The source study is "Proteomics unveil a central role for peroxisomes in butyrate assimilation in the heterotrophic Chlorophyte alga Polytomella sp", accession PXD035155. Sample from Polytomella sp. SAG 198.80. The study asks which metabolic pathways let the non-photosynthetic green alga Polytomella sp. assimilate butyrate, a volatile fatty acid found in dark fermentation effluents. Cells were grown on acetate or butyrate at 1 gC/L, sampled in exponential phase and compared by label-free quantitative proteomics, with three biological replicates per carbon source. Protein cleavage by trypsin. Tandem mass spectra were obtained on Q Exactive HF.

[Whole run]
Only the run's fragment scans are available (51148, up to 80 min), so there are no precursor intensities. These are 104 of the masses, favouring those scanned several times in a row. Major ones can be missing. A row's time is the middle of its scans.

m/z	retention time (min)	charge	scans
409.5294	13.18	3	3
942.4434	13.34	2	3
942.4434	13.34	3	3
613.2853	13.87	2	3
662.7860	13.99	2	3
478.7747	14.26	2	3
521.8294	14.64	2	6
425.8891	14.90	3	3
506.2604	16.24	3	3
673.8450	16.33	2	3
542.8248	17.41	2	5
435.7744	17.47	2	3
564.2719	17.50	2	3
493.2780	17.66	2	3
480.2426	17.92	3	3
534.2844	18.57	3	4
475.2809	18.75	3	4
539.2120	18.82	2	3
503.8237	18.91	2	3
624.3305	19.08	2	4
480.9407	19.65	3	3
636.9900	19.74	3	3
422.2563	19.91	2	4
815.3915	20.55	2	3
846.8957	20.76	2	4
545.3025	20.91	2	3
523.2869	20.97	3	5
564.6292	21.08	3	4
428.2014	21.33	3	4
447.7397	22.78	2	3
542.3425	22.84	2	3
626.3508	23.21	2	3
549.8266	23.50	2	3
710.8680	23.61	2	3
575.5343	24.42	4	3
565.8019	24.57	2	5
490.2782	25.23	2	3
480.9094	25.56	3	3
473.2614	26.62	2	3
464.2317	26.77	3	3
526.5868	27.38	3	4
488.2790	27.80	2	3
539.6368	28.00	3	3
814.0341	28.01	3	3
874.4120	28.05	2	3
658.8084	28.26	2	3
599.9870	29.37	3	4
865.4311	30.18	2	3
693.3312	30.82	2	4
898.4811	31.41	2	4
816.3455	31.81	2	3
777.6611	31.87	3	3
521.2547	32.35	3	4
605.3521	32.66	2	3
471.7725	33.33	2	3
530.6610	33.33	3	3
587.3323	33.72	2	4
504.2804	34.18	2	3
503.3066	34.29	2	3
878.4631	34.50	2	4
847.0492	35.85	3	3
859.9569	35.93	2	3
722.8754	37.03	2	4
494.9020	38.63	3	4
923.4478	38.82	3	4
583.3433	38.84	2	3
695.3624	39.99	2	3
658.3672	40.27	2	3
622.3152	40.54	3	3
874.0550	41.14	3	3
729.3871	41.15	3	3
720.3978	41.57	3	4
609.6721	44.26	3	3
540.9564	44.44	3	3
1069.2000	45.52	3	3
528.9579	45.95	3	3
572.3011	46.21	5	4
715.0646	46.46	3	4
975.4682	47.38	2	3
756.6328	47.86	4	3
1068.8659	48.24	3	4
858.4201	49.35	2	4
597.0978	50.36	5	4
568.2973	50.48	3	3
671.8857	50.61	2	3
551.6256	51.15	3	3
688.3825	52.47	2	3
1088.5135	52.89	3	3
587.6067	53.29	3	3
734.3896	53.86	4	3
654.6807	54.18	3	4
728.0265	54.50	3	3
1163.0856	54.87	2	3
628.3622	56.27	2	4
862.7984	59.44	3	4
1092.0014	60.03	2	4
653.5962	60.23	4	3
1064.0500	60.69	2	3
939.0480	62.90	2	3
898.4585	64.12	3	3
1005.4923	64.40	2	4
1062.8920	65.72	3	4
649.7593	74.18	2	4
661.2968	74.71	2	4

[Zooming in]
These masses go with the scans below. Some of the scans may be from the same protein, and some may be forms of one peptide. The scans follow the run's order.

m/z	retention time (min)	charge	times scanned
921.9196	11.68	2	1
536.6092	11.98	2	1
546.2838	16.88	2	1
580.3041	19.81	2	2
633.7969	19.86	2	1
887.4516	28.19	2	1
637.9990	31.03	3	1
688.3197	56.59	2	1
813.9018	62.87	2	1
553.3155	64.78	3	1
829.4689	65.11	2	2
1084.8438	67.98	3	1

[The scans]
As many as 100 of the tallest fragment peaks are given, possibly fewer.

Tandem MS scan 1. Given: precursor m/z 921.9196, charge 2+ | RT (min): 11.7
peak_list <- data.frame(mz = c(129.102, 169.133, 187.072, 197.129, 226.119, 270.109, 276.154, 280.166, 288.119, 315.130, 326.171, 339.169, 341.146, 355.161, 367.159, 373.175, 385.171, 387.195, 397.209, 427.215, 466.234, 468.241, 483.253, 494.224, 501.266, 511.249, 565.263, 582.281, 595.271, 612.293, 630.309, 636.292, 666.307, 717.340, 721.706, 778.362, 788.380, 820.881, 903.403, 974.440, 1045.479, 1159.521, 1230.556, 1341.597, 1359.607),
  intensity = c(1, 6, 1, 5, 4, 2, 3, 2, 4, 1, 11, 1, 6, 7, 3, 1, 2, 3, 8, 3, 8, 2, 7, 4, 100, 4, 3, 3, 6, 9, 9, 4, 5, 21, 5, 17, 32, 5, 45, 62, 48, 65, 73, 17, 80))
Fragment annotation: y2 +EK = 276.154 | y4 +PQ = 501.266 | y5 +E = 630.309 | y6 +S = 717.340 | y7 +A = 788.380 | y8 +D = 903.403 | y9 +A = 974.440 | y10 +A = 1045.479 | y11 +N = 1159.521 | y12 +A = 1230.556 | y13 +E = 1359.607 | y15^2 +PV = 778.362 | b2 +AD = 187.072 | b3 +T = 288.119 | b4 +P = 385.171 | y1-H2O = 129.102 | y4-H2O = 483.253 | y5-H2O = 612.293 | y13-H2O = 1341.597 | b3-H2O = 270.109 | b4-H2O = 367.159 | b5-H2O = 466.234 | b6-H2O = 595.271 | b7-H2O = 666.307 | int. PV-CO = 169.133 | int. PV = 197.129 | int. PQ = 226.119 | int. EAN = 315.130 | int. PVE = 326.171 | int. EPQ = 355.161 | int. PVEA = 397.209 | int. TPVE = 427.215 | int. PVEAN = 511.249
ID: ADTPVEANAADASEPQEK (confident, 99%)

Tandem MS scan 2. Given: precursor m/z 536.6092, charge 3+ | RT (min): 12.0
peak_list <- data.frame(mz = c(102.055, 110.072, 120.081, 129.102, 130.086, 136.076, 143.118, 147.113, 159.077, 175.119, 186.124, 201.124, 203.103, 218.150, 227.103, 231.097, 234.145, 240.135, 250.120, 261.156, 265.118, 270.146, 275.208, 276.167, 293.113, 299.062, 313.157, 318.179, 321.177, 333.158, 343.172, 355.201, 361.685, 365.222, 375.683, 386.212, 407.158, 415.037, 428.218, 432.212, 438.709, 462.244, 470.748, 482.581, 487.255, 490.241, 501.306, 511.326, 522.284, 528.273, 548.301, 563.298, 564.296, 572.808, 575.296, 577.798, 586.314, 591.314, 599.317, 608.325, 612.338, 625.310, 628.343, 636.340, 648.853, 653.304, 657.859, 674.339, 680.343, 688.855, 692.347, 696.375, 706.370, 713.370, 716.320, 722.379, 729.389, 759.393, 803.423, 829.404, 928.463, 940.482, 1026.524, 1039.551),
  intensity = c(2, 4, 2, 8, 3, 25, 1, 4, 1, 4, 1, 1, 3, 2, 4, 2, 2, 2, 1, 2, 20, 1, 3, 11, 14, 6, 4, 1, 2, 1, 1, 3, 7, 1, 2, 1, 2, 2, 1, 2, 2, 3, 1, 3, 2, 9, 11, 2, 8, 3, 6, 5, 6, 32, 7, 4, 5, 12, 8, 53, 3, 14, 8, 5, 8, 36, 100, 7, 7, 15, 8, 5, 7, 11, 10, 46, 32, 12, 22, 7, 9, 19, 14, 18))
Fragment annotation: y1 +K = 147.113 | y2 +K = 275.208 | y4 +PE = 501.306 | y6 +EE = 759.393 | b3 +GRE = 343.172 | b4 +F = 490.241 | b5 +Y = 653.304 | b6^2 +P = 375.683 | y1-H2O = 129.102 | y1-NH3 = 130.086 | y5-H2O = 612.338 | a4 = 462.244 | a5 = 625.310 | imm(E) = 102.055 | imm(F) = 120.081 | imm(Y) = 136.076
ID: GREFYPVEEPEKK (fairly confident, 90%)
Probable second peptide in the scan: YENYVHPSSTIGNK/3 at m/z 536.93, with y2 = 261.156 | b2 = 293.113 | y3 = 318.179 | b3 = 407.158 | y7 = 706.370 | y8 = 803.423 | y9 = 940.482 | y10 = 1039.551

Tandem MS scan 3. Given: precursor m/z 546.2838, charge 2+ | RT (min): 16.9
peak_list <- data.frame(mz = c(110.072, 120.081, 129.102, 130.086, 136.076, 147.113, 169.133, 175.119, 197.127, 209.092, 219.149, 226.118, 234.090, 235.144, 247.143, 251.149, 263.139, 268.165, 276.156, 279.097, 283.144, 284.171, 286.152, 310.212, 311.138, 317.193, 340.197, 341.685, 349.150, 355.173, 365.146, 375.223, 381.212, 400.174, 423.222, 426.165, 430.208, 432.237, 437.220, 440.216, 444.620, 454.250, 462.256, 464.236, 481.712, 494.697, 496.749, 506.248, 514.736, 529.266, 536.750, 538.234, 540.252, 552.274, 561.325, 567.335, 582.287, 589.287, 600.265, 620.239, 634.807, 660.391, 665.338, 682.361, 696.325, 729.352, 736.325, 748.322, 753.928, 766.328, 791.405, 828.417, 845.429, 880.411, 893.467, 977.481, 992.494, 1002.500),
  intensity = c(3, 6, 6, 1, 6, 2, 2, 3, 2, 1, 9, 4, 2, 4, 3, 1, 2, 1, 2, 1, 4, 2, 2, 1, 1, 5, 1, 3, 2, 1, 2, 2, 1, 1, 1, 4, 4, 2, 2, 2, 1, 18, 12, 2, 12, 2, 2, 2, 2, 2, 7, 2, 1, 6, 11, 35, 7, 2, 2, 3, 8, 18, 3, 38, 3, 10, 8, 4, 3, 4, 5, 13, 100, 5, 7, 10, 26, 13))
Fragment annotation: y1 +R = 175.119 | y3 +AA = 317.193 | y4 +H = 454.250 | y5 +L = 567.335 | y5^2 = 284.171 | y6 +D = 682.361 | y6^2 = 341.685 | y7 +Y = 845.429 | y8 +F = 992.494 | y8^2 = 496.749 | b2 +VF = 247.143 | y4-NH3 = 437.220 | y6-NH3 = 665.338 | a2 = 219.149 | int. LH = 251.149 | int. YD = 279.097 | int. FY-CO = 283.144 | int. FY = 311.138 | int. FYD = 426.165 | imm(H) = 110.072 | imm(F) = 120.081 | imm(Y) = 136.076
ID: VFYDLHAAR (confident, 99%)

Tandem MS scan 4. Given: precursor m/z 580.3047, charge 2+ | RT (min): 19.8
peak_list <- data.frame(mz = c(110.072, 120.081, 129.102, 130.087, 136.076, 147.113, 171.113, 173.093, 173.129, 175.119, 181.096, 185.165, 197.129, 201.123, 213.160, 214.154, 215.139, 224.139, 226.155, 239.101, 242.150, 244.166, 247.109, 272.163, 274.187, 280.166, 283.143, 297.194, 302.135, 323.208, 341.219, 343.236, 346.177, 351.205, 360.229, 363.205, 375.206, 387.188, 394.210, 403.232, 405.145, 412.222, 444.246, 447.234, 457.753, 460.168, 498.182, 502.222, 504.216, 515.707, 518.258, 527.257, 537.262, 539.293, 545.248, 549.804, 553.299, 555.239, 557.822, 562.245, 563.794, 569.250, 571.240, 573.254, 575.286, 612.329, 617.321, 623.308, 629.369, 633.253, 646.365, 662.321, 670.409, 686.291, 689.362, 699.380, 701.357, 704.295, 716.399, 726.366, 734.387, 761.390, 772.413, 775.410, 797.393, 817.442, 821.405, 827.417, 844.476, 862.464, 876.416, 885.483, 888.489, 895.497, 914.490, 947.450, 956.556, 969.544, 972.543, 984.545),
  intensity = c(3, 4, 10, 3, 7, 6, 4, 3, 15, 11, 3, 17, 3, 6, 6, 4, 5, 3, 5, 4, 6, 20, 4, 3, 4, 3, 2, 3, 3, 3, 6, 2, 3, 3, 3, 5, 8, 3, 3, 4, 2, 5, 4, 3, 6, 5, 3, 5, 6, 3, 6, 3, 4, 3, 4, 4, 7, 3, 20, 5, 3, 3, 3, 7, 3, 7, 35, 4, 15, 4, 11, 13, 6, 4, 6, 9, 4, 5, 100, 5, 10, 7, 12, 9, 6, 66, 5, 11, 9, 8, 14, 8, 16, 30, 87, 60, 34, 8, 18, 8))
Fragment annotation: y1 +K = 147.113 | y2 +P = 244.166 | y3 +M = 375.206 | y6 +TGI = 646.365 | y7 +D = 761.390 | y8 +D = 876.416 | y9 +A = 947.450 | b2 +VI = 213.160 | y1-H2O = 129.102 | y1-NH3 = 130.087 | y2-H2O = 226.155 | a2 = 185.165
ID: VIADDTGIMPK (confident, 99%)

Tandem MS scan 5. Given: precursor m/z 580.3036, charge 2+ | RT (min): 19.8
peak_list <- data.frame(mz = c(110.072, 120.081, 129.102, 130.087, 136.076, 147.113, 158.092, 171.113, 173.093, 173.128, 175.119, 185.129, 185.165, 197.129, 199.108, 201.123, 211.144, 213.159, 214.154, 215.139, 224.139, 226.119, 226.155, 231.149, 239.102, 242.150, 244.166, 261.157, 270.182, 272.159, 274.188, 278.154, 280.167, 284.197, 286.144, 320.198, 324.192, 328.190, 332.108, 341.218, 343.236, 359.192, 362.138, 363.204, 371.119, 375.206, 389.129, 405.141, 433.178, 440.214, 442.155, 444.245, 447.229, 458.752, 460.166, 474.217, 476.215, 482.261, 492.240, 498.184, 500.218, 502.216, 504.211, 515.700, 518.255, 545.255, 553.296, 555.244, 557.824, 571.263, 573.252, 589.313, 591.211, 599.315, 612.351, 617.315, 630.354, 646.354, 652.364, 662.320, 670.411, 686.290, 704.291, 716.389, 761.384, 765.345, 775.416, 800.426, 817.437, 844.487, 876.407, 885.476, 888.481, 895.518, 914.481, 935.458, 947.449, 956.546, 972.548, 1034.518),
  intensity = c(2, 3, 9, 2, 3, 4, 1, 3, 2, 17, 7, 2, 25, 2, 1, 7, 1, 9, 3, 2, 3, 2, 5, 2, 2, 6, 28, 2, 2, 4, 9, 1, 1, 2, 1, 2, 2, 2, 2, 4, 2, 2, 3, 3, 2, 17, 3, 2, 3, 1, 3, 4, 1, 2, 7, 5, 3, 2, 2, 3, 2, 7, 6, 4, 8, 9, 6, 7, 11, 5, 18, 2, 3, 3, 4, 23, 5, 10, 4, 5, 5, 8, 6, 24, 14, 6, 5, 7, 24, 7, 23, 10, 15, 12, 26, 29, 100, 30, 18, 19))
Same precursor as scan 4 and at about the same time. The peaks in common include scan 4's b2, y1, y2, y3, y6, y7, y8 and y9.
Fragment annotation: y1 +K = 147.113 | y2 +P = 244.166 | y3 +M = 375.206 | y6 +TGI = 646.354 | y7 +D = 761.384 | y8 +D = 876.407 | y9 +A = 947.449 | b2 +VI = 213.159 | b3 +A = 284.197 | y1-H2O = 129.102 | y1-NH3 = 130.087 | y2-H2O = 226.155 | a2 = 185.165 | int. TGI = 272.159 | int. DDT = 332.108 | int. DDTG = 389.129
ID: VIADDTGIMPK (confident, 99%)

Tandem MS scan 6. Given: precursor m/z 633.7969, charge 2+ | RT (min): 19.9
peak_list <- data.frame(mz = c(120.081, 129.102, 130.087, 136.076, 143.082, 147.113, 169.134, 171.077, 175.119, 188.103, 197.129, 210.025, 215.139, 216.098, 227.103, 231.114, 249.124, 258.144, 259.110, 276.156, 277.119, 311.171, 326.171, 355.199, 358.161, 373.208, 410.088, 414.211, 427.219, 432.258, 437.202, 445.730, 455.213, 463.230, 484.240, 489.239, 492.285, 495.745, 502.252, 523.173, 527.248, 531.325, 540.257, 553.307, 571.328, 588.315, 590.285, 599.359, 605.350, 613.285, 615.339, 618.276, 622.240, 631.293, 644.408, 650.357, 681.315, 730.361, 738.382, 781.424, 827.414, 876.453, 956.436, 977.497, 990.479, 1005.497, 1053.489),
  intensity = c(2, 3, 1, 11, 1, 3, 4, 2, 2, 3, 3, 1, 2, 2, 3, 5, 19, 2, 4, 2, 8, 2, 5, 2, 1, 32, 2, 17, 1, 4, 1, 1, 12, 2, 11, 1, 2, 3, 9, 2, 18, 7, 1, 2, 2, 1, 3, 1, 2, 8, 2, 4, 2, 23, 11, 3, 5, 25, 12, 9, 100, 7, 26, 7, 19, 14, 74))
Fragment annotation: y1 +K = 147.113 | y2 +E = 276.156 | y3 +P = 373.208 | y4 +E = 502.252 | y5 +E = 631.293 | y6 +V = 730.361 | y7 +P = 827.414 | y7^2 = 414.211 | y8 +Y = 990.479 | y8^2 = 495.745 | b2 +EF = 277.119 | y1-H2O = 129.102 | y1-NH3 = 130.087 | y2-H2O = 258.144 | y3-H2O = 355.199 | y4-H2O = 484.240 | y5-H2O = 613.285 | b2-H2O = 259.110 | a2 = 249.124 | int. PV-CO = 169.134 | int. PV = 197.129 | int. EP = 227.103 | int. PVE = 326.171 | int. VEE = 358.161 | int. PVEE = 455.213 | imm(F) = 120.081 | imm(Y) = 136.076
ID: EFYPVEEPEK (confident, 99%)

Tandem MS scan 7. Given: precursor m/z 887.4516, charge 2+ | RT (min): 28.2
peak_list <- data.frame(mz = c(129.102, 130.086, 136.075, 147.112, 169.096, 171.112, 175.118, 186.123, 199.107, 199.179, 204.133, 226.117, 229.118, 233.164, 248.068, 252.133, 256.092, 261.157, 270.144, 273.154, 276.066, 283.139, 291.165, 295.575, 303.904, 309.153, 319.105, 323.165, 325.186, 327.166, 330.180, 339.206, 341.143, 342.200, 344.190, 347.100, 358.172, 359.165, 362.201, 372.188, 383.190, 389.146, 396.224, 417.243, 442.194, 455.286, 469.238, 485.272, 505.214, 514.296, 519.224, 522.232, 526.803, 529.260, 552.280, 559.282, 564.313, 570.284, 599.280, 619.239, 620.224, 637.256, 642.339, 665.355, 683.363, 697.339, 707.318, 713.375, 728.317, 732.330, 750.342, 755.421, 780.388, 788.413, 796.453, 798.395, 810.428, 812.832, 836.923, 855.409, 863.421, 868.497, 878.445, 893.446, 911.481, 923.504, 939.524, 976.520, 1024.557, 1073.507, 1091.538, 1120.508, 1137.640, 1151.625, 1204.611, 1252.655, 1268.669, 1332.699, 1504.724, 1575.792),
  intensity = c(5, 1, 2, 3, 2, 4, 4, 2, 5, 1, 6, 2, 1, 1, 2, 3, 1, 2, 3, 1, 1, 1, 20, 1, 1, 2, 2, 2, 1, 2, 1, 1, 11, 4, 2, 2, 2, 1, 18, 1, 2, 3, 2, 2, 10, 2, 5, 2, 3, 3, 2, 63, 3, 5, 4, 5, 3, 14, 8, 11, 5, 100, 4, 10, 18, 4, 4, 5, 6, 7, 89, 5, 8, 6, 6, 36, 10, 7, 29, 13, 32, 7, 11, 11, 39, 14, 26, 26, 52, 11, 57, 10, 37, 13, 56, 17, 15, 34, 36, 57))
Fragment annotation: none
ID: none found

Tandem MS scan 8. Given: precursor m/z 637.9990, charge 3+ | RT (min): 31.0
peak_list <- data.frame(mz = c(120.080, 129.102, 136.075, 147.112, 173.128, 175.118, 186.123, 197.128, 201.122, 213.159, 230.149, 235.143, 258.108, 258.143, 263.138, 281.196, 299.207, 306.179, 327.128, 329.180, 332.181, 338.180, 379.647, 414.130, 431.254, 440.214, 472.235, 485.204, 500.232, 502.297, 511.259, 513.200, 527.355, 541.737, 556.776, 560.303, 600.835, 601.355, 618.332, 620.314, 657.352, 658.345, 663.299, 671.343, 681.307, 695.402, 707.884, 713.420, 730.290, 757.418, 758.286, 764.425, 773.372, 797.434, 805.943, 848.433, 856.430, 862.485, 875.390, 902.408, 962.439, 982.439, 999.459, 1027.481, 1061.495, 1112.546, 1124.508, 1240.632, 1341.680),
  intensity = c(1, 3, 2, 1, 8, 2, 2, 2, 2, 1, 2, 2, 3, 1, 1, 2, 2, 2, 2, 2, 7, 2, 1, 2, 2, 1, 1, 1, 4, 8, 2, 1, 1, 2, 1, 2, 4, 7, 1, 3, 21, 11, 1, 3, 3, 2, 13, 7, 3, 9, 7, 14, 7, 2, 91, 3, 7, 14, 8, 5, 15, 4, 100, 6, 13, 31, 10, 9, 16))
Fragment annotation: y1 +R = 175.118 | y5 = 658.345 | y6 +D = 773.372 | y7 +E = 902.408 | y8 +P = 999.459 | y8^2 = 500.232 | y9 +L = 1112.546 | y9^2 = 556.776 | y10 +K = 1240.632 | y11 +T = 1341.680 | y11^2 = 671.343 | y15^2 = 856.430 | b2 +SI = 201.122 | b3 +G = 258.143 | y8-NH3 = 982.439 | b5-H2O = 440.214 | a2 = 173.128 | a3 = 230.149 | int. GEA = 258.108 | imm(F) = 120.080
ID: SIGEAITKLPEDFQAHR (confident, 99%)

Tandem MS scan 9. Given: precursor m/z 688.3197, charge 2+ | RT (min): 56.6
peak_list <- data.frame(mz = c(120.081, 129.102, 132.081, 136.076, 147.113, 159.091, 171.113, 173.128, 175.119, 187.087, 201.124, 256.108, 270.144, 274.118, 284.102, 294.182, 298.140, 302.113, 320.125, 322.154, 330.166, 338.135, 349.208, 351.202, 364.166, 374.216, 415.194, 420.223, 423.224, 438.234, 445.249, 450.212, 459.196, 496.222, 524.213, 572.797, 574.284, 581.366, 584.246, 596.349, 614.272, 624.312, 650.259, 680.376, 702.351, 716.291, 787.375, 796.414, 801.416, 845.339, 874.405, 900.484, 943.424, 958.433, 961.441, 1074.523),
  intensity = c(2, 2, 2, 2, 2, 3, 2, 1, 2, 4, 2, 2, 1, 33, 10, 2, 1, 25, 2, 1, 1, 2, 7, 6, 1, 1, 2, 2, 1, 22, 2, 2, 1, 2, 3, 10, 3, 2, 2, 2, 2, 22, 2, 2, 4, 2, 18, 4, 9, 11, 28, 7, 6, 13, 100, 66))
Fragment annotation: y1 +K = 147.113 | y2 +F = 294.182 | y3 +G = 351.202 | y4 +S = 438.234 | y5 +W = 624.312 | y6 +Y = 787.375 | y7 +S = 874.405 | y8 +S = 961.441 | y9 +L = 1074.523 | b2 +DW = 302.113 | b3 +L = 415.194 | y1-H2O = 129.102 | y4-H2O = 420.223 | y8-H2O = 943.424 | b2-H2O = 284.102 | a2 = 274.118 | int. LS-CO = 173.128 | int. LS = 201.124 | int. SSY-H2O = 320.125 | int. SSY = 338.135 | int. SSYW = 524.213 | imm(F) = 120.081 | imm(Y) = 136.076 | imm(W) = 159.091
ID: DWLSSYWSGFK (confident, 99%)

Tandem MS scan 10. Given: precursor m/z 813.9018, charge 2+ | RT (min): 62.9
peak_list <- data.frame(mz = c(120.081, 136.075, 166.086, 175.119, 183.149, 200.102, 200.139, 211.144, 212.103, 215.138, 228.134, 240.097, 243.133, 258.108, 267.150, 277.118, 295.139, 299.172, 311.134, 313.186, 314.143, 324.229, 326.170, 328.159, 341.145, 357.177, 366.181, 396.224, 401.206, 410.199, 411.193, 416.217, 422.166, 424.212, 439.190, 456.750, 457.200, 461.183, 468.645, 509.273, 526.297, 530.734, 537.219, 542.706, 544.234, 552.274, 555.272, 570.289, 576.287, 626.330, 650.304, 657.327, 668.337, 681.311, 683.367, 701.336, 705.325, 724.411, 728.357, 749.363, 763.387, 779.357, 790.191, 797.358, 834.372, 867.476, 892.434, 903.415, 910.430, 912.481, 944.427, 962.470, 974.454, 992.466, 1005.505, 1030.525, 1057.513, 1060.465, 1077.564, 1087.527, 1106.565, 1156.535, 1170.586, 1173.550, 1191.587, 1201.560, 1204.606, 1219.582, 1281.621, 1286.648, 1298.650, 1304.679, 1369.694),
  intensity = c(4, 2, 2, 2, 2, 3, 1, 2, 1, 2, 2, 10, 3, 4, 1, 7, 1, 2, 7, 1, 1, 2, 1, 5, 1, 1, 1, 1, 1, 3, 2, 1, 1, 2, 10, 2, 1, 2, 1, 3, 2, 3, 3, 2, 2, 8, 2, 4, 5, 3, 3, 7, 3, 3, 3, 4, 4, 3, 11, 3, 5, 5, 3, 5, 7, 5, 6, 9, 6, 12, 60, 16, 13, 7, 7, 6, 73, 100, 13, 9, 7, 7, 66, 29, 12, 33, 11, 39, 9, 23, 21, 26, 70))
Fragment annotation: y1 +F = 166.086 | y4 +NLE[+21.9819] = 544.234 | y5 +L = 657.327 | y6 +A = 728.357 | y8 +SE = 944.427 | y9 +I = 1057.513 | y10 +L = 1170.586 | y11 +Q = 1298.650 | y12 +A = 1369.694 | b2 +EQ = 258.108 | b4 +AQ = 457.200 | b5 +L = 570.289 | b6 +I = 683.367 | y11-NH3 = 1281.621 | b2-H2O = 240.097 | b3-H2O = 311.134 | b4-H2O = 439.190 | b5-H2O = 552.274 | int. QA = 200.102 | int. LN-CO = 200.139 | int. LN = 228.134 | int. ALN = 299.172 | int. AQL = 313.186 | int. QAQ = 328.159 | imm(F) = 120.081
ID: EQAQLISEALNLEF + a sodium ion in place of a proton (+21.982 Da) (site open) (fairly confident, 90%)

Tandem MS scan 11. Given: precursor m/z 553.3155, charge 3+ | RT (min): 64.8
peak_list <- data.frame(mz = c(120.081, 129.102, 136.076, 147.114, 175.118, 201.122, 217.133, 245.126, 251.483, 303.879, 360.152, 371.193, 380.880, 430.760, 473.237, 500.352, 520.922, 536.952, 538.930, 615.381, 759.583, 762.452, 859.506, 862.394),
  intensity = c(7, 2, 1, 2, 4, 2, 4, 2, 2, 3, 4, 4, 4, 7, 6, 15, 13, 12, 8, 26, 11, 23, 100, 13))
Fragment annotation: y1 +R = 175.118 | y4 +LVL = 500.352 | y5 +D = 615.381 | y6 +F = 762.452 | y7 +P = 859.506 | b3 +IEQ = 371.193 | int. PF-CO = 217.133 | int. PF = 245.126 | int. PFDL = 473.237 | imm(F) = 120.081
ID: IEQLAPFPFDLVLR (fairly confident, 90%)

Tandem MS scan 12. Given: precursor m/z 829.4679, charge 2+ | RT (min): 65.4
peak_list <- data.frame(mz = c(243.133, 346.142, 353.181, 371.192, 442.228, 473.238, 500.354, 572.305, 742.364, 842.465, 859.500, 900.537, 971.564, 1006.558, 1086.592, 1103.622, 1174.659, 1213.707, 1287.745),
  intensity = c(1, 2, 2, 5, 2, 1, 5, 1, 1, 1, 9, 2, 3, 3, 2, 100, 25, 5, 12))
Same neutral mass as scan 11, in a different charge state. Shared peaks include that scan's b3, y4 and y7.
Fragment annotation: y4 = 500.354 | y7 +PFD = 859.500 | y9 +PF = 1103.622 | y10 +A = 1174.659 | y11 +L = 1287.745 | b2 +IE = 243.133 | b3 +Q = 371.192 | y9-NH3 = 1086.592 | b3-H2O = 353.181 | int. EQLA = 442.228 | int. PFDL = 473.238 | int. PFDLV = 572.305
ID: IEQLAPFPFDLVLR (confident, 99%)

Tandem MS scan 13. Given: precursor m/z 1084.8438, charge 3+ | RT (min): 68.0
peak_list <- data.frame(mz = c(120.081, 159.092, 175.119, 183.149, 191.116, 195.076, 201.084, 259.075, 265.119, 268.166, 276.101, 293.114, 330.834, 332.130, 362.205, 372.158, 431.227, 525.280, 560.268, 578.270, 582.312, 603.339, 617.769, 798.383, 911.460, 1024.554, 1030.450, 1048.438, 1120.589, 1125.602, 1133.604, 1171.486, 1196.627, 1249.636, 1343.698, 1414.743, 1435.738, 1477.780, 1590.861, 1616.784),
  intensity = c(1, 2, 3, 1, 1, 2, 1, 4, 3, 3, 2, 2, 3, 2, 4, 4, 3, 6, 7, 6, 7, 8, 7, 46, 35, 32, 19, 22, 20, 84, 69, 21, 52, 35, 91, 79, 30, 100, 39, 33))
Fragment annotation: y1 +R = 175.119 | y5 = 582.312 | y7 +SE = 798.383 | y8 +L = 911.460 | y9 +L = 1024.554 | y10 +T = 1125.602 | y11 +A = 1196.627 | y12 +F = 1343.698 | y13 +A = 1414.743 | b2 +QM[+15.9949] = 276.101 | b2-NH3 = 259.075 | b3-NH3 = 372.158 | b10-H2O = 1030.450 | int. MAE = 332.130 | imm(F) = 120.081 | imm(W) = 159.092
ID: QM[+15.9949]IESGTGLDWAMAEAMAFATLLSEGNHVR (fairly confident, 90%)

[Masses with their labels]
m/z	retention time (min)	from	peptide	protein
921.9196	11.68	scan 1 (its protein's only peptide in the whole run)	ADTPVEANAADASEPQEK	Uncharacterized protein (A0A7S0UTY1) (rests on one peptide)
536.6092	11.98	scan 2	GREFYPVEEPEKK	2-oxoglutarate dehydrogenase, mitochondrial (A0A7S0YTI5)
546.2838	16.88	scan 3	VFYDLHAAR	2-oxoglutarate dehydrogenase, mitochondrial (A0A7S0YTI5)
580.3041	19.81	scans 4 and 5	VIADDTGIMPK	2-oxoglutarate dehydrogenase, mitochondrial (A0A7S0YTI5)
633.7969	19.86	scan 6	EFYPVEEPEK	2-oxoglutarate dehydrogenase, mitochondrial (A0A7S0YTI5)
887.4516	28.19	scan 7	no label	-
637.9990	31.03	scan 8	SIGEAITKLPEDFQAHR	2-oxoglutarate dehydrogenase, mitochondrial (A0A7S0YTI5)
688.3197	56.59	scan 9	DWLSSYWSGFK	2-oxoglutarate dehydrogenase, mitochondrial (A0A7S0YTI5)
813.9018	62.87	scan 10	EQAQLISEALNLEF with a sodium ion in place of a proton (+21.982 Da); the site is not settled	2-oxoglutarate dehydrogenase, mitochondrial (A0A7S0YTI5)
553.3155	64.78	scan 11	IEQLAPFPFDLVLR	2-oxoglutarate dehydrogenase, mitochondrial (A0A7S0YTI5)
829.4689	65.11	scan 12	IEQLAPFPFDLVLR	2-oxoglutarate dehydrogenase, mitochondrial (A0A7S0YTI5)
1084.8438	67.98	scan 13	QM[+15.9949]IESGTGLDWAMAEAMAFATLLSEGNHVR	2-oxoglutarate dehydrogenase, mitochondrial (A0A7S0YTI5)

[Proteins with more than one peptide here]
- Scans 2, 3, 4, 5, 6, 8, 9, 10, 11, 12 and 13: 9 peptides of 2-oxoglutarate dehydrogenase, mitochondrial (PPAR00522_LOCUS21743, A0A7S0YTI5, Polytomella parva). These scans cover residues 568-578, 598-614, 625-654, 880-903, 912-920, 934-947 and 1014-1027 of its 1027 residues.